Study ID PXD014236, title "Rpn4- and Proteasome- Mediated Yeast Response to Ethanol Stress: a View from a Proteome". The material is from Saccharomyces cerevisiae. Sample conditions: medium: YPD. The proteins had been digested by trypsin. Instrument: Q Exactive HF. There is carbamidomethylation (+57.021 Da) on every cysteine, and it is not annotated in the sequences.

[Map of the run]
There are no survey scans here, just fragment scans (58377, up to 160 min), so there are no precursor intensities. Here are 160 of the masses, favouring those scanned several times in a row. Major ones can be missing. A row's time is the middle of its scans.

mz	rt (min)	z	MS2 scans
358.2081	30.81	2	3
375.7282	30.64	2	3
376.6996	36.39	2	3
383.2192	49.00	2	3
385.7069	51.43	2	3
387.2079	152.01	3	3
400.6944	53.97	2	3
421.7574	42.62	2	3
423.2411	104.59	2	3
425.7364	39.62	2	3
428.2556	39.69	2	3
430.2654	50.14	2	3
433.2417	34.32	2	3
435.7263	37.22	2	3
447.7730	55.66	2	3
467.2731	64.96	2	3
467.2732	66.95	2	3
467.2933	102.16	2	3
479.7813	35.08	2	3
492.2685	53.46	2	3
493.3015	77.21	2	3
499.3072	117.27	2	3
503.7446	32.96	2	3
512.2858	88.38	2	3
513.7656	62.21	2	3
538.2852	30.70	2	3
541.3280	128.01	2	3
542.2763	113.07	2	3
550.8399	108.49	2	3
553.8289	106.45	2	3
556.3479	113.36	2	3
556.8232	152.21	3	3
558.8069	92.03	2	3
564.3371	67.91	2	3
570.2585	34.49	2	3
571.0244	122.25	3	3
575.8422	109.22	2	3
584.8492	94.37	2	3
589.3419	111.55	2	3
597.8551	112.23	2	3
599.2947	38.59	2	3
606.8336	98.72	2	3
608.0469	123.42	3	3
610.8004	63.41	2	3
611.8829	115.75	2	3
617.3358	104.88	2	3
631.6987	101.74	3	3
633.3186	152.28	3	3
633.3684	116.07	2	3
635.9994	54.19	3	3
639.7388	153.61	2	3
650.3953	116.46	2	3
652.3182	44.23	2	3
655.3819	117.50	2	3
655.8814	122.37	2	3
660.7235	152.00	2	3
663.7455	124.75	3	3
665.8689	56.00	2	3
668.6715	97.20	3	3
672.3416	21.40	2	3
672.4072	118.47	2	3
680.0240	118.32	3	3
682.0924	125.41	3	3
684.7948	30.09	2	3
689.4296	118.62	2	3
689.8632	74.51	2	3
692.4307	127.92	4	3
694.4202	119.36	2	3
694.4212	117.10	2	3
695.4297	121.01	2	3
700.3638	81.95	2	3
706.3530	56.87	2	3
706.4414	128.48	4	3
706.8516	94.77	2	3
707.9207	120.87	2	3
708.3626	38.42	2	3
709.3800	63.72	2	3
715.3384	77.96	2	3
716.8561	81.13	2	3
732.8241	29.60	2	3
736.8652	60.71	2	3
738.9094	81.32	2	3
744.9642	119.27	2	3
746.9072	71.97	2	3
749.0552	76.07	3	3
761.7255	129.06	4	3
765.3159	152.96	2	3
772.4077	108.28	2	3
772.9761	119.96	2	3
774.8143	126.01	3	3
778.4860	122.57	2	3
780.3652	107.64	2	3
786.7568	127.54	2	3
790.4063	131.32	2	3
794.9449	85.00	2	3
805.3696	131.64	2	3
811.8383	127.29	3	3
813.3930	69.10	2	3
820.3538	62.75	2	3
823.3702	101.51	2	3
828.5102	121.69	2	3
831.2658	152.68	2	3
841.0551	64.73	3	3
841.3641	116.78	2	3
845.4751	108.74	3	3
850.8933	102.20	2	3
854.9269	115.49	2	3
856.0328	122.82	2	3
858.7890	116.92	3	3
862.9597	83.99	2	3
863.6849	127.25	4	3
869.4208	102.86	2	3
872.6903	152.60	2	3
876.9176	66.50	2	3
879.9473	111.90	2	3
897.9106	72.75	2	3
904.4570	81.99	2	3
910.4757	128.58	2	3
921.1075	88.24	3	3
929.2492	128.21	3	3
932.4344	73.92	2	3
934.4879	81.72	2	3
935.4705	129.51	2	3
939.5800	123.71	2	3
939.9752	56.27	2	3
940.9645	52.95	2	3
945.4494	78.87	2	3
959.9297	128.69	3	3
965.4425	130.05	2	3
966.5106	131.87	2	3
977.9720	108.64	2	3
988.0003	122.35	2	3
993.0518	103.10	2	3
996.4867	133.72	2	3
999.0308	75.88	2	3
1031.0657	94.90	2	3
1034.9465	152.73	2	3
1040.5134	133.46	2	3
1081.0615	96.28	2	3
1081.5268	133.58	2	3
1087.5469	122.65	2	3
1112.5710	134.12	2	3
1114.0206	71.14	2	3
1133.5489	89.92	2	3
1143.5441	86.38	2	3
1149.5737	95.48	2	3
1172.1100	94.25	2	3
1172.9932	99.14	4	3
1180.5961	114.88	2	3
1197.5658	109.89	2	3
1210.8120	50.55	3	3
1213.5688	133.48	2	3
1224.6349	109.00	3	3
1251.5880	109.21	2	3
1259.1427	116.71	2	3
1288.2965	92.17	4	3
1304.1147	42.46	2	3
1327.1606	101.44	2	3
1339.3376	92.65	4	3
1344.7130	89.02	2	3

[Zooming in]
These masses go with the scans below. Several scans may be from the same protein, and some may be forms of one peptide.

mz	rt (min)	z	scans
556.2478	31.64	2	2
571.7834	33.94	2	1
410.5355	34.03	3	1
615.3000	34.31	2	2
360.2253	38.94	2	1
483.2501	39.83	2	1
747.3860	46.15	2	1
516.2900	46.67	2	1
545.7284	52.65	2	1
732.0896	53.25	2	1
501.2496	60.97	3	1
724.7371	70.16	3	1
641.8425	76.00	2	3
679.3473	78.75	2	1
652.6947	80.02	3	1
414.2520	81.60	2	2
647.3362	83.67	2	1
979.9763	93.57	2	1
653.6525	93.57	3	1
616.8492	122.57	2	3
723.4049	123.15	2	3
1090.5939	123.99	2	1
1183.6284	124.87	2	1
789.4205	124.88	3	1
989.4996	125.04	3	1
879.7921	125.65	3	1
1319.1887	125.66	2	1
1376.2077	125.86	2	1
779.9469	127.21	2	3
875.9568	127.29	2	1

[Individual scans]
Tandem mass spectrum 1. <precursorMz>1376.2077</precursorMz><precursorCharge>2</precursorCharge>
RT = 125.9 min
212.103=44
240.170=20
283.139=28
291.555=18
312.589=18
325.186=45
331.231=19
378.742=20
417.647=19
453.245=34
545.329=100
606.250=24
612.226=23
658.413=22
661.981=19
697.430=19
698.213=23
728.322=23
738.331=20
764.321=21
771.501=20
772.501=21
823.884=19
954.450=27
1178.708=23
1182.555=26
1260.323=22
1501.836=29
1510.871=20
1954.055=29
Interpreted peaks: 331.231 -> y3 +AIK, 545.329 -> y5 +VD, 658.413 -> y6 +I, 771.501 -> y7 +L, 728.322 -> b8, 612.226 -> b7-NH3, 283.139 -> int. APN, 325.186 -> int. PNI, 453.245 -> int. PNIQ
Proposed sequence: NVGDEGGVAPNIQTAEEALDLIVDAIK
Estimated confidence: tentative, 60%
Not ruled out: anything else (tentative, 40%)
From: Enolase 2 (ENO2, P00925) (or a close relative), if the peptide is right

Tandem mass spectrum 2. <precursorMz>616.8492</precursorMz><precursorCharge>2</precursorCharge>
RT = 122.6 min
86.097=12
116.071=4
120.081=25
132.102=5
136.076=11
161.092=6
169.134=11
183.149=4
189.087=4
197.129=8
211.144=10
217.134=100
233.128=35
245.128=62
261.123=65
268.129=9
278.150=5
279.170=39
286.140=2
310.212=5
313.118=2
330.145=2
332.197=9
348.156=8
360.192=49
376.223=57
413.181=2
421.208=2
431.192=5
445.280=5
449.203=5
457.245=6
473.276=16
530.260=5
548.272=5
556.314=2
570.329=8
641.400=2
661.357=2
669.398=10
Interpreted peaks: 132.102 -> y1 +L, 279.170 -> y2 +F, 376.223 -> y3 +P, 189.087 -> b2 +TS, 286.140 -> b3 +P, 449.203 -> b4 +Y, 548.272 -> b5 +V, 661.357 -> b6 +L, 268.129 -> b3-H2O, 431.192 -> b4-H2O, 530.260 -> b5-H2O, 161.092 -> a2, 421.208 -> a4, 310.212 -> int. VLP, 330.145 -> int. SPY-H2O, 348.156 -> int. SPY, 360.192 -> int. PYV, 473.276 -> int. PYVL, 570.329 -> int. PYVLP, 669.398 -> int. PYVLPV, 86.097 -> imm(L/I), 120.081 -> imm(F), 136.076 -> imm(Y)
Proposed sequence: TSPYVLPVPFL
Estimated confidence: firm, 99%
From: Enolase 2 (ENO2, P00925) (or a close relative)

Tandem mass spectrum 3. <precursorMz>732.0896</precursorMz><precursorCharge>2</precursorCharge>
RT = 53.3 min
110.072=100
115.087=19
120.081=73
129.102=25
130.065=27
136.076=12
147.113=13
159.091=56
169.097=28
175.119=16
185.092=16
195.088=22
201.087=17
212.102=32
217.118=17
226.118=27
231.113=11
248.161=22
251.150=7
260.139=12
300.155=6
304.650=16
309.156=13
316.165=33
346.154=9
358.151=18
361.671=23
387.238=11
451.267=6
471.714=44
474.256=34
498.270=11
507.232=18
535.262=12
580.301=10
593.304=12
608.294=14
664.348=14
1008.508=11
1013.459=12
Interpreted peaks: none made
Proposed sequence: unassigned

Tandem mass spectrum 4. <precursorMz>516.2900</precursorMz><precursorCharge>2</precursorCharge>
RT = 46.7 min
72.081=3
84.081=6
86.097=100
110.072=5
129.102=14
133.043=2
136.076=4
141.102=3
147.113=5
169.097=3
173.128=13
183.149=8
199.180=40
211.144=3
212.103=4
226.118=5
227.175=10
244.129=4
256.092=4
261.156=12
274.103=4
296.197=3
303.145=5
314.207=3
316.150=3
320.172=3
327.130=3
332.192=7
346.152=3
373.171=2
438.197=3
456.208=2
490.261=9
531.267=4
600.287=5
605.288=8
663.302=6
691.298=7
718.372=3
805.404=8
Interpreted peaks: 147.113 -> y1 +K, 261.156 -> y2 +N, 332.192 -> y3 +A, 490.261 -> y5 +GT, 605.288 -> y6 +D, 303.145 -> y6++, 718.372 -> y7 +L, 805.404 -> y8 +S, 227.175 -> b2 +LI, 314.207 -> b3 +S, 129.102 -> y1-H2O, 244.129 -> y2-NH3, 296.197 -> b3-H2O, 199.180 -> a2, 256.092 -> int. DGT-H2O, 274.103 -> int. DGT, 316.150 -> int. SLD, 373.171 -> int. SLDG, 84.081 -> imm(K-NH3), 86.097 -> imm(L/I)
Proposed sequence: LISLDGTANK
Estimated confidence: tentative, 50%
Not ruled out: LLSLDGTANK (tentative, 50%)
From: Enolase 2 (ENO2, P00925) (or a close relative)

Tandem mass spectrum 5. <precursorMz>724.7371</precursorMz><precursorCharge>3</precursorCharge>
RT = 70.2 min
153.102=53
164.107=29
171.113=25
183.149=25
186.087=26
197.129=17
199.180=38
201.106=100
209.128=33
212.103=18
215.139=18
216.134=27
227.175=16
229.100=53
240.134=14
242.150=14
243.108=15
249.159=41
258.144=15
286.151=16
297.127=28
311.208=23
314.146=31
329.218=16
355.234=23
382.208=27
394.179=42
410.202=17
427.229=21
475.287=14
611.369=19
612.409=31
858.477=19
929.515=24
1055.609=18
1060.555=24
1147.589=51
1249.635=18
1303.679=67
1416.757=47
Interpreted peaks: 858.477 -> y9, 929.515 -> y10 +A, 1060.555 -> y11 +M, 1147.589 -> y12 +S, 1303.679 -> y14 +GV, 1416.757 -> y15 +L, 216.134 -> b2 +SK, 329.218 -> b3 +L, 258.144 -> y2-H2O, 201.106 -> y4-NH3++, 311.208 -> b3-H2O, 242.150 -> int. LGA, 243.108 -> int. GAN, 314.146 -> int. GANA, 355.234 -> int. AILG
Proposed sequence: SKLGANAILGVSMAAARAAAAEK with an M+1 precursor
Estimated confidence: good, 90%
From: Enolase 2 (ENO2, P00925)

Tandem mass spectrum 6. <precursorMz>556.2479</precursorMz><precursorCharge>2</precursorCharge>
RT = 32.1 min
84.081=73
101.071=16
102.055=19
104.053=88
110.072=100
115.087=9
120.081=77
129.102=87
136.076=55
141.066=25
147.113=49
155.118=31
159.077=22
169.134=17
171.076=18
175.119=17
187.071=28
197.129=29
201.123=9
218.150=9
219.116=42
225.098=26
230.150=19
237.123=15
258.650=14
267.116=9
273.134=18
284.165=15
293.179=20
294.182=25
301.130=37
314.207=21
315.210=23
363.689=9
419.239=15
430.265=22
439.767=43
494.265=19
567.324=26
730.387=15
Interpreted peaks: 147.113 -> y1 +K, 494.265 -> y4 +SLM(+15.99), 187.071 -> b2 +AD, 129.102 -> y1-H2O, 230.150 -> y2-CH4SO, 430.265 -> y4-CH4SO, 567.324 -> y5-CH4SO, 730.387 -> y6-CH4SO, 159.077 -> a2, 84.081 -> imm(K-NH3), 104.053 -> imm(M), 110.072 -> imm(H), 136.076 -> imm(Y)
Proposed sequence: ADMYHSLM(+15.99)K
Estimated confidence: speculative, 30%
Not ruled out: anything else (fair, 70%)
From: Enolase 2 (ENO2, P00925), if the peptide is right

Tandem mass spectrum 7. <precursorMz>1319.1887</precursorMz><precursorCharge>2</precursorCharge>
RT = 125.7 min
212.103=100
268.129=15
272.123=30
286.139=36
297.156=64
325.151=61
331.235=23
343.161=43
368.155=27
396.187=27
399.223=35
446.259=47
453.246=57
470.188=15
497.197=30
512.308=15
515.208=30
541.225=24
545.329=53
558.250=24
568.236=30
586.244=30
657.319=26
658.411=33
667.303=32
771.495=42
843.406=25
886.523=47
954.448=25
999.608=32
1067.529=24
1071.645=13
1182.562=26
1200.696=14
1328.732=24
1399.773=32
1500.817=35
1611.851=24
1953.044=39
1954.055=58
Interpreted peaks: 331.235 -> y3 +AIK, 446.259 -> y4 +D, 545.329 -> y5 +V, 658.411 -> y6 +I, 771.495 -> y7 +L, 886.523 -> y8 +D, 999.608 -> y9 +L, 1328.732 -> y12 +EEA, 1399.773 -> y13 +A, 1500.817 -> y14 +T, 1953.044 -> y18, 272.123 -> b3 +VGD, 515.208 -> b6 +EGG, 1611.851 -> y15-NH3, 497.197 -> b6-H2O, 667.303 -> b8-H2O, 212.103 -> int. PN, 286.139 -> int. VDA, 343.161 -> int. EGGV, 399.223 -> int. IVDA, 453.246 -> int. PNIQ, 1954.055 -> y18 isotope
Proposed sequence: VGDEGGVAPNIQTAEEALDLIVDAIK
Estimated confidence: good, 95%
Not ruled out: VGDEGGAVPNIQTAEEALDLIVDAIK (speculative, 5%)
From: Enolase 2 (ENO2, P00925) (or a close relative)

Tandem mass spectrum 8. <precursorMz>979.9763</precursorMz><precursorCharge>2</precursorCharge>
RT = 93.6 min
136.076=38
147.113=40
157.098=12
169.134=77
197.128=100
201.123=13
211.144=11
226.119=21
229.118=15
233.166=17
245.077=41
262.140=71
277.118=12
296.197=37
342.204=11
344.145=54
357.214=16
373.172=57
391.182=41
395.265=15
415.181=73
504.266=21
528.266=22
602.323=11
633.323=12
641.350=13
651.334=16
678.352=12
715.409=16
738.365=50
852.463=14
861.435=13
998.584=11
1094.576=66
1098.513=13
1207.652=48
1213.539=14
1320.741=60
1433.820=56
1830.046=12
Interpreted peaks: 147.113 -> y1 +K, 262.140 -> y2 +D, 391.182 -> y3 +E, 504.266 -> y4 +L, 651.334 -> y5 +F, 738.365 -> y6 +S, 1098.513 -> y9 +SCL, 1213.539 -> y10 +D, 357.214 -> b3 +KLD, 633.323 -> b5 +EF, 861.435 -> b7 +ID, 373.172 -> y3-H2O
Proposed sequence: KLDEFIDSCLSFLEDK
Estimated confidence: firm, 99%
From: V0 assembly protein 1 (VOA1, P53262)

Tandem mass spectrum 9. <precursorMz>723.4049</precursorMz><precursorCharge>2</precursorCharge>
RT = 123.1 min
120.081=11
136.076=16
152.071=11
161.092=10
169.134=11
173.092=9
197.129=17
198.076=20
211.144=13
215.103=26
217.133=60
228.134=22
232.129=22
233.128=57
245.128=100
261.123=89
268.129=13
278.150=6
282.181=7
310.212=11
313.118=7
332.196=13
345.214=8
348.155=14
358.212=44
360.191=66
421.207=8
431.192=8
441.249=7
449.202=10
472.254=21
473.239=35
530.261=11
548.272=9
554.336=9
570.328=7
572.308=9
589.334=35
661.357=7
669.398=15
Compared with scan 2, the neutral mass is about 213.11 Da heavier. The peaks in common include that scan's b4, b5 and b6. Shifted by that mass: that scan's y1 to 345.214 (y3 here), y3 to 589.334 (y5 here).
Interpreted peaks: 232.129 -> y2 +NV, 345.214 -> y3 +L, 589.334 -> y5 +PF, 449.202 -> b4, 548.272 -> b5 +V, 661.357 -> b6 +L, 215.103 -> y2-NH3, 572.308 -> y5-NH3, 268.129 -> b3-H2O, 431.192 -> b4-H2O, 530.261 -> b5-H2O, 161.092 -> a2, 421.207 -> a4, 310.212 -> int. VLP, 348.155 -> int. SPY, 358.212 -> int. PFL, 360.191 -> int. PYV, 441.249 -> int. PVPF, 472.254 -> int. PFLN, 554.336 -> int. PVPFL, 570.328 -> int. PYVLP, 669.398 -> int. PYVLPV, 120.081 -> imm(F), 136.076 -> imm(Y)
Proposed sequence: TSPYVLPVPFLNV
Estimated confidence: firm, 99%
From: Enolase 2 (ENO2, P00925) (or a close relative)

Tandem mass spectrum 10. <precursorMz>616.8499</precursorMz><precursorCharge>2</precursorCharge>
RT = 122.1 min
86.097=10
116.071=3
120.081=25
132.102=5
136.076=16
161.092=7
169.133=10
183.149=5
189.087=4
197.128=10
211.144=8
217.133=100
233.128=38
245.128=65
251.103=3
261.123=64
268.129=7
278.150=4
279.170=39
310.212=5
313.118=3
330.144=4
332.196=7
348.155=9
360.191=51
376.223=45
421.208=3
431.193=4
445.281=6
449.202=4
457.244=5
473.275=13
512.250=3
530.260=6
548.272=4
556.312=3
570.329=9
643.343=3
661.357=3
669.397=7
Same precursor as scan 2. The peaks in common include that scan's b2, b4, b5, b6, y1, y2 and y3.
Interpreted peaks: 132.102 -> y1 +L, 279.170 -> y2 +F, 376.223 -> y3 +P, 189.087 -> b2 +TS, 449.202 -> b4 +PY, 548.272 -> b5 +V, 661.357 -> b6 +L, 268.129 -> b3-H2O, 431.193 -> b4-H2O, 530.260 -> b5-H2O, 643.343 -> b6-H2O, 161.092 -> a2, 421.208 -> a4, 310.212 -> int. VLP, 330.144 -> int. SPY-H2O, 348.155 -> int. SPY, 360.191 -> int. PYV, 473.275 -> int. PYVL, 570.329 -> int. PYVLP, 669.397 -> int. PYVLPV, 86.097 -> imm(L/I), 120.081 -> imm(F), 136.076 -> imm(Y)
Proposed sequence: TSPYVLPVPFL
Estimated confidence: firm, 99%
From: Enolase 2 (ENO2, P00925) (or a close relative)

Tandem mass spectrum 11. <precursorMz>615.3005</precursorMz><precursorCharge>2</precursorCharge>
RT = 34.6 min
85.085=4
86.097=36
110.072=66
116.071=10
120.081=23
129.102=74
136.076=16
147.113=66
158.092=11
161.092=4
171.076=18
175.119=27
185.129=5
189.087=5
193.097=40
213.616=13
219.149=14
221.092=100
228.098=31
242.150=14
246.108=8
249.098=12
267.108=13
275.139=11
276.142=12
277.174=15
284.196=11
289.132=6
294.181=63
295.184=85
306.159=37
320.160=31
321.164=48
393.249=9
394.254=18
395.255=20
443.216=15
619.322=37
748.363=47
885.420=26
Interpreted peaks: 175.119 -> y1 +R, 306.159 -> y2 +M, 619.322 -> y5 +ALE, 748.363 -> y6 +E, 885.420 -> y7 +H, 443.216 -> y7++, 189.087 -> b2 +ST, 246.108 -> b3 +G, 158.092 -> y1-NH3, 289.132 -> y2-NH3, 171.076 -> b2-H2O, 228.098 -> b3-H2O, 161.092 -> a2, 86.097 -> imm(L/I), 110.072 -> imm(H)
Proposed sequence: STGVHEALEMR
Estimated confidence: firm, 99%
From: Enolase 2 (ENO2, P00925) (or a close relative)

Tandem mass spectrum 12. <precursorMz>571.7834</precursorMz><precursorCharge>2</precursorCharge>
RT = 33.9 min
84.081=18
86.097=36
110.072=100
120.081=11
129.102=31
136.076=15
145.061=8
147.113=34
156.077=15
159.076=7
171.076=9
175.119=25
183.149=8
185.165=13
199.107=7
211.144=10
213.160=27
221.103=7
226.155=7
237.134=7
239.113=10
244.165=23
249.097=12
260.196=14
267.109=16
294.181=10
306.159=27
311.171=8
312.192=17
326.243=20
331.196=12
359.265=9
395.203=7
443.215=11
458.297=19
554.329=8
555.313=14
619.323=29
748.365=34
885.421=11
Relative to scan 11, this peptide measures about 87.03 Da lighter. The peaks in common include that scan's y1, y2, y5, y6, y7 and y7++. Moved by the same mass: scan 11's b3 to 159.076 (b2 here).
Interpreted peaks: 175.119 -> y1 +R, 306.159 -> y2 +M, 619.323 -> y5 +ALE, 748.365 -> y6 +E, 885.421 -> y7 +H, 443.215 -> y7++, 159.076 -> b2 +TG, 395.203 -> b4 +VH, 237.134 -> int. VH, 239.113 -> int. HE-CO, 249.097 -> int. HE-H2O, 267.109 -> int. HE, 86.097 -> imm(L/I), 110.072 -> imm(H)
Proposed sequence: TGVHEALEMR
Estimated confidence: firm, 99%
From: Enolase 2 (ENO2, P00925) (or a close relative)

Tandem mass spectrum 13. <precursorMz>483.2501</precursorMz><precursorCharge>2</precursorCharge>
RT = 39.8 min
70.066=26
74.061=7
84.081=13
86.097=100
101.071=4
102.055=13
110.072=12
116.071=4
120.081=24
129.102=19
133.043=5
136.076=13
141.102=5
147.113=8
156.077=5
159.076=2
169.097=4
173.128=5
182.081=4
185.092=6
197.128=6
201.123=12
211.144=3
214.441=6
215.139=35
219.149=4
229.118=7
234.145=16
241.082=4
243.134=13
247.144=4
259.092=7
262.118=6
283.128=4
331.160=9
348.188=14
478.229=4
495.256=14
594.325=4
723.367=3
Interpreted peaks: 147.113 -> y1 +K, 234.145 -> y2 +S, 348.188 -> y3 +N, 495.256 -> y4 +F, 594.325 -> y5 +V, 723.367 -> y6 +E, 243.134 -> b2 +LE, 129.102 -> y1-H2O, 331.160 -> y3-NH3, 478.229 -> y4-NH3, 215.139 -> a2, 201.123 -> int. EV-CO, 219.149 -> int. VF-CO, 229.118 -> int. EV, 241.082 -> int. EE-H2O, 247.144 -> int. VF, 259.092 -> int. EE, 262.118 -> int. FN, 84.081 -> imm(K-NH3), 86.097 -> imm(L/I), 102.055 -> imm(E), 120.081 -> imm(F)
Proposed sequence: LEEVFNSK
Estimated confidence: firm, 99%
From: Bromodomain-containing factor 1 (BDF1, P35817)

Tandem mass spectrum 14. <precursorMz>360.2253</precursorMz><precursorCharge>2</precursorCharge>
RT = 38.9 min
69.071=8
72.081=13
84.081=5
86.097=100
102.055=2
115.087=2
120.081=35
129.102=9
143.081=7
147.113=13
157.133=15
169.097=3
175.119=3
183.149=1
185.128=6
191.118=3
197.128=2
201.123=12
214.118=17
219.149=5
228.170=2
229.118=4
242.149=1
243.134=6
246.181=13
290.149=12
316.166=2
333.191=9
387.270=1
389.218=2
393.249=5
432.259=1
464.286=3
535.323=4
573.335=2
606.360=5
Interpreted peaks: 147.113 -> y1 +K, 246.181 -> y2 +V, 393.249 -> y3 +F, 464.286 -> y4 +A, 535.323 -> y5 +A, 606.360 -> y6 +A, 185.128 -> b2 +IA, 573.335 -> b6, 129.102 -> y1-H2O, 157.133 -> a2, 228.170 -> a3, 115.087 -> int. AA-CO, 143.081 -> int. AA, 214.118 -> int. AAA, 290.149 -> int. AAF, 389.218 -> int. AAFV, 72.081 -> imm(V), 84.081 -> imm(K-NH3), 86.097 -> imm(L/I), 120.081 -> imm(F)
Proposed sequence: IAAAFVK
Estimated confidence: firm, 99%
From: Enolase 2 (ENO2, P00925)

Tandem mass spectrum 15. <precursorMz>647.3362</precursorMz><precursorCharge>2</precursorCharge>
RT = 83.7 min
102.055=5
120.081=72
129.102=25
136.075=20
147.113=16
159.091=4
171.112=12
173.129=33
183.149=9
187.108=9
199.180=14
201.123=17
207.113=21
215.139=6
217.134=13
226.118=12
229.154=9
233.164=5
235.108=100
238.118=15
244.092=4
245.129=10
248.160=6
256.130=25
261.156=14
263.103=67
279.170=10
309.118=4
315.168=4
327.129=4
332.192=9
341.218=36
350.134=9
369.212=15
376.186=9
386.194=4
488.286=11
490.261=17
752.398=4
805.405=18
Interpreted peaks: 147.113 -> y1 +K, 261.156 -> y2 +N, 332.192 -> y3 +A, 490.261 -> y5 +GT, 805.405 -> y8 +SLD, 263.103 -> b2 +DF, 376.186 -> b3 +L, 129.102 -> y1-H2O, 315.168 -> y3-NH3, 235.108 -> a2, 173.129 -> int. IS-CO, 201.123 -> int. IS, 120.081 -> imm(F)
Proposed sequence: DFLISLDGTANK
Estimated confidence: tentative, 50%
Not ruled out: DFLLSLDGTANK (tentative, 50%)
From: Enolase 2 (ENO2, P00925) (or a close relative)

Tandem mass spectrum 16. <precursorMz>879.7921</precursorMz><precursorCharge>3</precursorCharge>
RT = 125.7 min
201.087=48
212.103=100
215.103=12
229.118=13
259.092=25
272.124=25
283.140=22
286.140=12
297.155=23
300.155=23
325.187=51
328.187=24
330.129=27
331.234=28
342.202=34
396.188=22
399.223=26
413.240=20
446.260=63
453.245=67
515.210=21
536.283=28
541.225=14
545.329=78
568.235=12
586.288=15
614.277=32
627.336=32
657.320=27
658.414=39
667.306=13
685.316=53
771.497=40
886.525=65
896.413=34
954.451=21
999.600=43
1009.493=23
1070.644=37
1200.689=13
The same neutral mass as scan 7, in a different charge state and at about the same time. Recurring here: that scan's b6, y3, y4, y5, y6, y7, y8 and y9.
Interpreted peaks: 331.234 -> y3 +AIK, 446.260 -> y4 +D, 545.329 -> y5 +V, 658.414 -> y6 +I, 771.497 -> y7 +L, 886.525 -> y8 +D, 999.600 -> y9 +L, 1070.644 -> y10 +A, 272.124 -> b3 +VGD, 515.210 -> b6 +EGG, 614.277 -> b7 +V, 685.316 -> b8 +A, 896.413 -> b10 +PN, 1009.493 -> b11 +I, 667.306 -> b8-H2O, 586.288 -> a7, 657.320 -> a8, 201.087 -> int. AE, 212.103 -> int. PN, 215.103 -> int. VD, 229.118 -> int. LD, 259.092 -> int. EE, 283.140 -> int. APN, 286.140 -> int. VDA, 300.155 -> int. ALD, 325.187 -> int. PNI, 328.187 -> int. IVD, 330.129 -> int. AEE, 342.202 -> int. LDL, 399.223 -> int. IVDA, 413.240 -> int. ALDL, 453.245 -> int. PNIQ
Proposed sequence: VGDEGGVAPNIQTAEEALDLIVDAIK
Estimated confidence: firm, 99%
From: Enolase 2 (ENO2, P00925) (or a close relative)

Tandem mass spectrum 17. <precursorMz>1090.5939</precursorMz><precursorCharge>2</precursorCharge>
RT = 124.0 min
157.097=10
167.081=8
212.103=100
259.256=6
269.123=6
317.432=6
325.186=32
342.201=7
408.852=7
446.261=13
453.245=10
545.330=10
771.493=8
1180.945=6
Compared with scan 16, this peptide measures about 457.18 Da lighter. Shared peaks include scan 16's y4, y5 and y7. Shifted by that mass: scan 16's b7 to 157.097 (b2 here).
Interpreted peaks: 446.261 -> y4, 545.330 -> y5 +V, 771.493 -> y7 +LI, 157.097 -> b2 +GV, 325.186 -> b4 +AP, 342.201 -> int. LDL, 453.245 -> int. PNIQ
Proposed sequence: GVAPNIQTAEEALDLIVDAIK
Estimated confidence: good, 90%
From: Enolase 2 (ENO2, P00925) (or a close relative)

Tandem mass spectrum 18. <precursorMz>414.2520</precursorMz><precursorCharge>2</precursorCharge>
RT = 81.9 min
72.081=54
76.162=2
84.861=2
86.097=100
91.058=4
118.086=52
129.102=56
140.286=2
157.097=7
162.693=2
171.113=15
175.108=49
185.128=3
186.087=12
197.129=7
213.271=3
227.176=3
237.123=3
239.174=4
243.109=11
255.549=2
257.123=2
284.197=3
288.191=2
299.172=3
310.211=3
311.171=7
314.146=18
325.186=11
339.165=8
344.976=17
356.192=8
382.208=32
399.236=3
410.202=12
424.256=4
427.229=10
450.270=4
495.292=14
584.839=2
Interpreted peaks: 118.086 -> y1 +V, 175.108 -> y2 +G, 288.191 -> y3 +L, 171.113 -> b2 +LG, 356.192 -> b4 +AN, 427.229 -> b5 +A, 157.097 -> y2-H2O, 339.165 -> b4-NH3, 410.202 -> b5-NH3, 399.236 -> a5, 185.128 -> int. AI, 186.087 -> int. AN, 227.176 -> int. IL, 243.109 -> int. GAN, 257.123 -> int. ANA, 284.197 -> int. ILG, 299.172 -> int. NAI, 314.146 -> int. GANA, 72.081 -> imm(V), 86.097 -> imm(L/I)
Proposed sequence: LGANAILGV
Estimated confidence: firm, 99%
From: Enolase 2 (ENO2, P00925) (or a close relative)

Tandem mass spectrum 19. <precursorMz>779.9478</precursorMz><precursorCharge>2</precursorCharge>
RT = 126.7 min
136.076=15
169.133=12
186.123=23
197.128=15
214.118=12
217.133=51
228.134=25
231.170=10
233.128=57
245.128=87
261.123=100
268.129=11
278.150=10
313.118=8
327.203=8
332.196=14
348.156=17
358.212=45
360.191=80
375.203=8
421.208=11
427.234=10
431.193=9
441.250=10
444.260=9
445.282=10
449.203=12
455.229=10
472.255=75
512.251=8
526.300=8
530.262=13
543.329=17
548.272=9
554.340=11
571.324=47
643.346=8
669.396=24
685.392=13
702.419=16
Relative to scan 9, the neutral mass is about 113.09 Da heavier. Shared peaks include scan 9's b4 and b5. Moved by the same mass: that scan's y5 to 702.419 (y6 here).
Interpreted peaks: 231.170 -> y2 +VL, 702.419 -> y6, 449.203 -> b4, 548.272 -> b5 +V, 327.203 -> y3-H2O, 685.392 -> y6-NH3, 268.129 -> b3-H2O, 431.193 -> b4-H2O, 530.262 -> b5-H2O, 643.346 -> b6-H2O, 421.208 -> a4, 136.076 -> imm(Y)
Proposed sequence: TSPYVLPVPFLNVL
Estimated confidence: good, 90%
From: Enolase 2 (ENO2, P00925) (or a close relative)

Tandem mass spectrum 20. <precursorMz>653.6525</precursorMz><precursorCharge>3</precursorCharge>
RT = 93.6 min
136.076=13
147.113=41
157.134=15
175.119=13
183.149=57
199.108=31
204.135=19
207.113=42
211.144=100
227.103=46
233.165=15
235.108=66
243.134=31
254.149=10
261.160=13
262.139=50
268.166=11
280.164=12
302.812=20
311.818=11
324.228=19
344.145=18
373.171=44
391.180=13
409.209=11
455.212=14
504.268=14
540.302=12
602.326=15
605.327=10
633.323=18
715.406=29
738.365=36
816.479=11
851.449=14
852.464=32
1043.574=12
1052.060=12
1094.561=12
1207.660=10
The same neutral mass as scan 8, at another charge and at about the same time. The peaks in common include that scan's b5, y1, y2, y3, y4 and y6.
Interpreted peaks: 147.113 -> y1 +K, 262.139 -> y2 +D, 391.180 -> y3 +E, 504.268 -> y4 +L, 738.365 -> y6 +SF, 851.449 -> y7 +L, 633.323 -> b5, 373.171 -> y3-H2O, 605.327 -> a5
Proposed sequence: KLDEFIDSCLSFLEDK
Estimated confidence: good, 90%
From: V0 assembly protein 1 (VOA1, P53262)

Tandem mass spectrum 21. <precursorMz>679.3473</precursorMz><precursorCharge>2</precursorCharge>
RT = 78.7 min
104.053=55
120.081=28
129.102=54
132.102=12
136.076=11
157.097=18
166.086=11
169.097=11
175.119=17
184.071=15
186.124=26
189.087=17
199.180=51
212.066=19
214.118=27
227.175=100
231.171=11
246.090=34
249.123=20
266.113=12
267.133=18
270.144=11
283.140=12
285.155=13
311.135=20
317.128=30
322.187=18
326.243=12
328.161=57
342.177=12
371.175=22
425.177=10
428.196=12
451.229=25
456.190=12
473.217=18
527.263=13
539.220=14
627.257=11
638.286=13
Interpreted peaks: 132.102 -> y1 +I, 231.171 -> y2 +V, 157.097 -> b2 +GV, 473.217 -> b5 +MNA, 456.190 -> b5-NH3, 129.102 -> a2, 104.053 -> imm(M)
Proposed sequence: GVMNAVNNVNNVI
Estimated confidence: fair, 75%
Not ruled out: anything else (speculative, 25%)
From: Enolase 2 (ENO2, P00925), if the peptide is right

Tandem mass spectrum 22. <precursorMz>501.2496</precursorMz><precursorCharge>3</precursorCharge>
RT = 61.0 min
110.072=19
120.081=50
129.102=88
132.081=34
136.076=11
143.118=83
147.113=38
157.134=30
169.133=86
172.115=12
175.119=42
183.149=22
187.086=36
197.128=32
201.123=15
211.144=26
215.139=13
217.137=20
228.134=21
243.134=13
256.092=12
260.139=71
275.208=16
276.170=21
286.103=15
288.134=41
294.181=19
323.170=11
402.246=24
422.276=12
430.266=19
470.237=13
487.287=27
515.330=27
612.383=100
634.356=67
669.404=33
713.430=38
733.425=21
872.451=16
Interpreted peaks: none made
Proposed sequence: unassigned

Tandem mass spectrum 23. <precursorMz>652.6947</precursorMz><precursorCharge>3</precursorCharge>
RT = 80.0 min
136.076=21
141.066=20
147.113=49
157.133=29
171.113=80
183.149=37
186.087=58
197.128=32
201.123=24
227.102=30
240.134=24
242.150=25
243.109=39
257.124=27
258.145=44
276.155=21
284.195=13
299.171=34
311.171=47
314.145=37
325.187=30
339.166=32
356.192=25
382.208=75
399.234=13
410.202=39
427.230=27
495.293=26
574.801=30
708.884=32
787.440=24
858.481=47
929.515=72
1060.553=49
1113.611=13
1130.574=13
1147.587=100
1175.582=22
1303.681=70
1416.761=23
Against scan 18, the neutral mass is about 1128.57 Da heavier. The peaks in common include that scan's b2, b4 and b5. Shifted by that mass: that scan's y2 to 1303.681 (y14 here), y3 to 1416.761 (y15 here).
Interpreted peaks: 147.113 -> y1 +K, 276.155 -> y2 +E, 787.440 -> y8, 858.481 -> y9 +A, 929.515 -> y10 +A, 1060.553 -> y11 +M, 1147.587 -> y12 +S, 1303.681 -> y14 +GV, 1416.761 -> y15 +L, 708.884 -> y15++, 171.113 -> b2 +LG, 242.150 -> b3 +A, 356.192 -> b4 +N, 427.230 -> b5 +A, 258.145 -> y2-H2O, 339.166 -> b4-NH3, 410.202 -> b5-NH3, 399.234 -> a5, 186.087 -> int. AN, 243.109 -> int. GAN, 257.124 -> int. ANA, 284.195 -> int. ILG, 299.171 -> int. NAI, 314.145 -> int. GANA
Proposed sequence: LGANAILGVSMAAARAAAAEK
Estimated confidence: firm, 99%
From: Enolase 2 (ENO2, P00925)

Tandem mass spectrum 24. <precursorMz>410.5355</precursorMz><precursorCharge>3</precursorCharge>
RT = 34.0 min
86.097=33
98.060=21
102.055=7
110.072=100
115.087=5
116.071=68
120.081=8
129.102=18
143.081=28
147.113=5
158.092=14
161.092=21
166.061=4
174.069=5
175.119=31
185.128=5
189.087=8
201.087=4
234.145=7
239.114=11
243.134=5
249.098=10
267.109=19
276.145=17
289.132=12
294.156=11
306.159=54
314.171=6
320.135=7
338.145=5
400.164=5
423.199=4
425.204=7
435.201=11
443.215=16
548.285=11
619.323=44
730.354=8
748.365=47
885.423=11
Same neutral mass as scan 11, at another charge. Recurring here: scan 11's b2, y1, y2, y5, y6, y7 and y7++.
Interpreted peaks: 175.119 -> y1 +R, 306.159 -> y2 +M, 435.201 -> y3 +E, 548.285 -> y4 +L, 619.323 -> y5 +A, 748.365 -> y6 +E, 885.423 -> y7 +H, 443.215 -> y7++, 189.087 -> b2 +ST, 158.092 -> y1-NH3, 289.132 -> y2-NH3, 730.354 -> y6-H2O, 161.092 -> a2, 185.128 -> int. AL, 201.087 -> int. EA, 239.114 -> int. HE-CO, 243.134 -> int. LE, 249.098 -> int. HE-H2O, 267.109 -> int. HE, 294.156 -> int. GVH, 314.171 -> int. EAL, 320.135 -> int. HEA-H2O, 338.145 -> int. HEA, 423.199 -> int. GVHE, 86.097 -> imm(L/I), 102.055 -> imm(E), 110.072 -> imm(H)
Proposed sequence: STGVHEALEMR
Estimated confidence: firm, 99%
From: Enolase 2 (ENO2, P00925) (or a close relative)

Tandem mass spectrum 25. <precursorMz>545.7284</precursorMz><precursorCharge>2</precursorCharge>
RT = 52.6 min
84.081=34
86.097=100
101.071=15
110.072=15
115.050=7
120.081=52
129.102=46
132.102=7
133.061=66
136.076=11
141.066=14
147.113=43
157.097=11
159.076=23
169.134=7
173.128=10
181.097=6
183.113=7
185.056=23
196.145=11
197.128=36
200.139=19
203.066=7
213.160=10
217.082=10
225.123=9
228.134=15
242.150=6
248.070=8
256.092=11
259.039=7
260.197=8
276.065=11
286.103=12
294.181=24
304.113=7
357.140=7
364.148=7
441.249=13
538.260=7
Interpreted peaks: 147.113 -> y1 +K, 294.181 -> y2 +F, 441.249 -> y3 +F, 276.065 -> b2 +DC, 129.102 -> y1-H2O, 248.070 -> a2, 286.103 -> int. SSE-H2O, 304.113 -> int. SSE, 364.148 -> int. SEF, 84.081 -> imm(K-NH3), 120.081 -> imm(F)
Proposed sequence: DCASSEFFK
Estimated confidence: firm, 98%
From: Enolase 2 (ENO2, P00925) (or a close relative)

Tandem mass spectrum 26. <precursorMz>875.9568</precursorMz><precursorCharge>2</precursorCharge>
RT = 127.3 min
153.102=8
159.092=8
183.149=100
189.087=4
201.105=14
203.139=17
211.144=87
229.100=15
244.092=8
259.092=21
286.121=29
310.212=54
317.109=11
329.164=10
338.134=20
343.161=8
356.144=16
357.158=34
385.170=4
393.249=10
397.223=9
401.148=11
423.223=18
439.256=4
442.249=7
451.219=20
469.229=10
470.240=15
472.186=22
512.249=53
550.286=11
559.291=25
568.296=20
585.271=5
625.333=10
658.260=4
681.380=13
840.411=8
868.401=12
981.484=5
Interpreted peaks: 203.139 -> y2 +LA, 559.291 -> y6, 259.092 -> b2 +EE, 356.144 -> b3 +P, 469.229 -> b4 +I, 568.296 -> b5 +V, 681.380 -> b6 +L, 338.134 -> b3-H2O, 451.219 -> b4-H2O, 550.286 -> b5-H2O, 286.121 -> int. PMG, 310.212 -> int. PIV, 357.158 -> int. PMGA, 397.223 -> int. PIW, 401.148 -> int. DPMG, 439.256 -> int. EPIV, 470.240 -> int. PMGAL, 512.249 -> int. PIWD, 159.092 -> imm(W)
Proposed sequence: EEPIVLPIWDPMGALA
Estimated confidence: good, 90%
From: Cysteine proteinase 1, mitochondrial (LAP3, Q01532)

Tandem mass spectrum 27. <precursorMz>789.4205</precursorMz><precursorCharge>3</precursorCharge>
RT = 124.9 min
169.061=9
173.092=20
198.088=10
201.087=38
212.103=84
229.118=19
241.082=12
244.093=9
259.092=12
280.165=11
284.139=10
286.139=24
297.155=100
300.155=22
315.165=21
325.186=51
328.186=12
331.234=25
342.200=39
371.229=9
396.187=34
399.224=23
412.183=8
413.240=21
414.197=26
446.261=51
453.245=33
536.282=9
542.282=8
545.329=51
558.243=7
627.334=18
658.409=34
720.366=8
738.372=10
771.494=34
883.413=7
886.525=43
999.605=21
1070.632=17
Against scan 17, this peptide measures about 186.07 Da heavier. Recurring here: that scan's y4, y5 and y7.
Interpreted peaks: 331.234 -> y3 +AIK, 446.261 -> y4 +D, 545.329 -> y5 +V, 658.409 -> y6 +I, 771.494 -> y7 +L, 886.525 -> y8 +D, 999.605 -> y9 +L, 1070.632 -> y10 +A, 244.093 -> b3 +EGG, 414.197 -> b5 +VA, 738.372 -> b8 +PNI, 169.061 -> b2-H2O, 396.187 -> b5-H2O, 720.366 -> b8-H2O, 286.139 -> int. VDA, 300.155 -> int. ALD, 325.186 -> int. PNI, 328.186 -> int. IVD, 342.200 -> int. LDL, 399.224 -> int. IVDA, 413.240 -> int. ALDL, 453.245 -> int. PNIQ
Proposed sequence: EGGVAPNIQTAEEALDLIVDAIK
Estimated confidence: firm, 99%
From: Enolase 2 (ENO2, P00925) (or a close relative)

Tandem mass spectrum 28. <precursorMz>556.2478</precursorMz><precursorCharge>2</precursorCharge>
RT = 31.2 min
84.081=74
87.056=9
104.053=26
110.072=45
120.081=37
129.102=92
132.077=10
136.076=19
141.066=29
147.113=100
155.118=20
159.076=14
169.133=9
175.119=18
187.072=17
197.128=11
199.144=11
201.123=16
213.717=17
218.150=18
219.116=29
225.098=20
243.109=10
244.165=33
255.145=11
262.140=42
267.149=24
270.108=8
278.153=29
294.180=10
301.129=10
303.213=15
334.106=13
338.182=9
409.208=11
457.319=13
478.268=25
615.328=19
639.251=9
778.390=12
Interpreted peaks: 147.113 -> y1 +K, 278.153 -> y2 +M, 478.268 -> y4 +SL, 615.328 -> y5 +H, 778.390 -> y6 +Y, 187.072 -> b2 +AD, 334.106 -> b3 +M(+15.99), 129.102 -> y1-H2O, 270.108 -> b3-CH4SO, 159.076 -> a2, 338.182 -> int. HSL, 84.081 -> imm(K-NH3), 104.053 -> imm(M), 110.072 -> imm(H), 136.076 -> imm(Y)
Proposed sequence: ADM(+15.99)YHSLMK
Estimated confidence: firm, 99%
From: Enolase 2 (ENO2, P00925)

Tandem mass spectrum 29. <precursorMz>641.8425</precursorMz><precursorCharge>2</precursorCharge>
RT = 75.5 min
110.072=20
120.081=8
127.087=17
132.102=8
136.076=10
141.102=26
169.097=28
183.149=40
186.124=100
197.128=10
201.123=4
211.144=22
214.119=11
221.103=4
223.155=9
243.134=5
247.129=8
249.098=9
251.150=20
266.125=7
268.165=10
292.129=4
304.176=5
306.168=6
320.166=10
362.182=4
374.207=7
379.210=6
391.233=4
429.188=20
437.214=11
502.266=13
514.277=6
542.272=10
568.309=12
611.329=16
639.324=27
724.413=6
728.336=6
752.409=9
Interpreted peaks: 132.102 -> y1 +L, 247.129 -> y2 +D, 568.309 -> y5 +HLA, 214.119 -> b2 +NV, 186.124 -> a2, 374.207 -> int. PLY, 379.210 -> int. QHL, 429.188 -> int. YQH, 437.214 -> int. HLAD, 502.266 -> int. PLYQ, 542.272 -> int. LYQH, 639.324 -> int. PLYQH, 752.409 -> int. PLYQHL, 110.072 -> imm(H), 136.076 -> imm(Y)
Proposed sequence: NVPLYQHLADL
Estimated confidence: tentative, 55%
Not ruled out: anything else (tentative, 45%)
From: Enolase 2 (ENO2, P00925), if the peptide is right

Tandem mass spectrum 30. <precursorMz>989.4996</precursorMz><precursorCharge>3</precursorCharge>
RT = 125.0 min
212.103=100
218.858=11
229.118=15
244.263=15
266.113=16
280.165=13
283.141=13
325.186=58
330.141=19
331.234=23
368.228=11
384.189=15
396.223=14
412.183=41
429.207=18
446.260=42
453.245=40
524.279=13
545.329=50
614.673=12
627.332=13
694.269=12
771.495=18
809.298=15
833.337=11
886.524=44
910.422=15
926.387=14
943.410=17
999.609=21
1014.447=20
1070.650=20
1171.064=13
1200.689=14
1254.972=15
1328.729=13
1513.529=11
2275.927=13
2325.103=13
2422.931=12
Compared with scan 7, this peptide measures about 329.11 Da heavier. Recurring here: scan 7's y3, y4, y5, y7, y8, y9 and y12.
Interpreted peaks: 331.234 -> y3 +AIK, 446.260 -> y4 +D, 545.329 -> y5 +V, 771.495 -> y7 +LI, 886.524 -> y8 +D, 999.609 -> y9 +L, 1070.650 -> y10 +A, 1328.729 -> y12 +EE, 330.141 -> b4, 429.207 -> b5 +V, 943.410 -> b11, 1014.447 -> b12 +A, 412.183 -> b5-NH3, 926.387 -> b11-NH3, 212.103 -> int. PN, 229.118 -> int. LD, 283.141 -> int. APN, 325.186 -> int. PNI, 396.223 -> int. APNI, 453.245 -> int. PNIQ
Proposed sequence: SAGNVGDEGGVAPNIQTAEEALDLIVDAIK
Estimated confidence: good, 90%
From: Enolase 2 (ENO2, P00925) (or a close relative)

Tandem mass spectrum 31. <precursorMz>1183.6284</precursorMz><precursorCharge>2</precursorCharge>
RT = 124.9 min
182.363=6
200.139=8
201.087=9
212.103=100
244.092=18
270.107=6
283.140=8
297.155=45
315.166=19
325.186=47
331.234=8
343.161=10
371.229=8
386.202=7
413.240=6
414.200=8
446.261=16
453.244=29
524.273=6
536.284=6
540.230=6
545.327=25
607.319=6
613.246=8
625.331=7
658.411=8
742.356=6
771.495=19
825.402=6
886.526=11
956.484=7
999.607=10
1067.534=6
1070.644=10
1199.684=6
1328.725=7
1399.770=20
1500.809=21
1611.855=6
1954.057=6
The same neutral mass as scan 27, at another charge and at about the same time. Recurring here: that scan's y3, y4, y5, y6, y7, y8, y9 and y10.
Interpreted peaks: 331.234 -> y3 +AIK, 446.261 -> y4 +D, 545.327 -> y5 +V, 658.411 -> y6 +I, 771.495 -> y7 +L, 886.526 -> y8 +D, 999.607 -> y9 +L, 1070.644 -> y10 +A, 1199.684 -> y11 +E, 1328.725 -> y12 +E, 1399.770 -> y13 +A, 1500.809 -> y14 +T, 244.092 -> b3 +EGG, 343.161 -> b4 +V, 414.200 -> b5 +A, 1611.855 -> y15-NH3, 315.166 -> a4, 386.202 -> a5, 283.140 -> int. APN, 325.186 -> int. PNI, 413.240 -> int. ALDL, 453.244 -> int. PNIQ, 625.331 -> int. PNIQTA
Proposed sequence: EGGVAPNIQTAEEALDLIVDAIK
Estimated confidence: firm, 99%
From: Enolase 2 (ENO2, P00925) (or a close relative)

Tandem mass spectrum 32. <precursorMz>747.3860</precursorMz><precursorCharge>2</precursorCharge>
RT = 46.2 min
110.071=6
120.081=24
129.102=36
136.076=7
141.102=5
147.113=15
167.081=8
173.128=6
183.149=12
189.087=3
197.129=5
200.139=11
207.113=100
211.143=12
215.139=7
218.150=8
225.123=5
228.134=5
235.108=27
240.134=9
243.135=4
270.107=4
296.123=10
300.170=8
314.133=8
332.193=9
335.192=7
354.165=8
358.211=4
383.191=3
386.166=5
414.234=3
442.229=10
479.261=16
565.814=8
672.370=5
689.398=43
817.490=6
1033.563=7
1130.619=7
Interpreted peaks: 147.113 -> y1 +K, 218.150 -> y2 +A, 332.193 -> y3 +N, 479.261 -> y4 +F, 689.398 -> y6 +PI, 817.490 -> y7 +K, 1033.563 -> y9 +SE, 1130.619 -> y10 +P, 565.814 -> y10++, 235.108 -> b2 +SF, 129.102 -> y1-H2O, 200.139 -> y2-H2O, 672.370 -> y6-NH3, 207.113 -> a2, 183.149 -> int. PI-CO, 211.143 -> int. PI, 296.123 -> int. EPS-H2O, 314.133 -> int. EPS, 358.211 -> int. PIF, 442.229 -> int. PSEK, 120.081 -> imm(F)
Proposed sequence: SFEPSEKPIFNAK
Estimated confidence: firm, 99%
From: ATP synthase subunit gamma, mitochondrial (ATP3, P38077)

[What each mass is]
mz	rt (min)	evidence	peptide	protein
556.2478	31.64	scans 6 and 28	ADM(+15.99)YHSLMK	ENO2
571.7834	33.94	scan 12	TGVHEALEMR	ENO2 (or a close relative)
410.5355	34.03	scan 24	STGVHEALEMR	ENO2 (or a close relative)
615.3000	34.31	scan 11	STGVHEALEMR	ENO2 (or a close relative)
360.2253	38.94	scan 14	IAAAFVK	ENO2
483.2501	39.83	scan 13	LEEVFNSK	BDF1
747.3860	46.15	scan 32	SFEPSEKPIFNAK	ATP3
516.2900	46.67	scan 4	LISLDGTANK (I or L uncertain)	ENO2 (or a close relative)
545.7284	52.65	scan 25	DCASSEFFK	ENO2 (or a close relative)
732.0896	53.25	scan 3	no label	-
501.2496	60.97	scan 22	no label	-
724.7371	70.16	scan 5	SKLGANAILGVSMAAARAAAAEK with an M+1 precursor	ENO2
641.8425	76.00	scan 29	NVPLYQHLADL (uncertain)	ENO2, if the peptide is right
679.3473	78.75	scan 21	GVMNAVNNVNNVI (uncertain)	ENO2, if the peptide is right
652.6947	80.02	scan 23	LGANAILGVSMAAARAAAAEK	ENO2
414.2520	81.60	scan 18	LGANAILGV	ENO2 (or a close relative)
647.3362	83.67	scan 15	DFLISLDGTANK (I or L uncertain)	ENO2 (or a close relative)
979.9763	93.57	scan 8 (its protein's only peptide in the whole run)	KLDEFIDSCLSFLEDK	VOA1 (rests on one peptide)
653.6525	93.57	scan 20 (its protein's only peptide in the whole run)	KLDEFIDSCLSFLEDK	VOA1 (rests on one peptide)
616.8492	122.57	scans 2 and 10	TSPYVLPVPFL	ENO2 (or a close relative)
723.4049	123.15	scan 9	TSPYVLPVPFLNV	ENO2 (or a close relative)
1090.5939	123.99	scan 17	GVAPNIQTAEEALDLIVDAIK	ENO2 (or a close relative)
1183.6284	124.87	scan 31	EGGVAPNIQTAEEALDLIVDAIK	ENO2 (or a close relative)
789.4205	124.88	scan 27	EGGVAPNIQTAEEALDLIVDAIK	ENO2 (or a close relative)
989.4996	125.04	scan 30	SAGNVGDEGGVAPNIQTAEEALDLIVDAIK	ENO2 (or a close relative)
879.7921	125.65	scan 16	VGDEGGVAPNIQTAEEALDLIVDAIK	ENO2 (or a close relative)
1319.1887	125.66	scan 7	VGDEGGVAPNIQTAEEALDLIVDAIK	ENO2 (or a close relative)
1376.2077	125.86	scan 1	NVGDEGGVAPNIQTAEEALDLIVDAIK (uncertain)	ENO2 (or a close relative), if the peptide is right
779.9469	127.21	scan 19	TSPYVLPVPFLNVL	ENO2 (or a close relative)
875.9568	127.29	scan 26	EEPIVLPIWDPMGALA	LAP3

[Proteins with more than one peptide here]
- Scans 2, 4, 5, 7, 9, 10, 11, 12, 14, 15, 16, 17, 18, 19, 23, 24, 25, 27, 28, 30 and 31: 17 peptides of Enolase 2 (ENO2, P00925). These scans cover residues 40-50, 73-79, 92-126, 142-155, 205-234, 247-255 and 280-288 of its 437 residues. 13 of the peptides could also come from a close relative. Scans 1, 6, 21 and 29 may belong here too.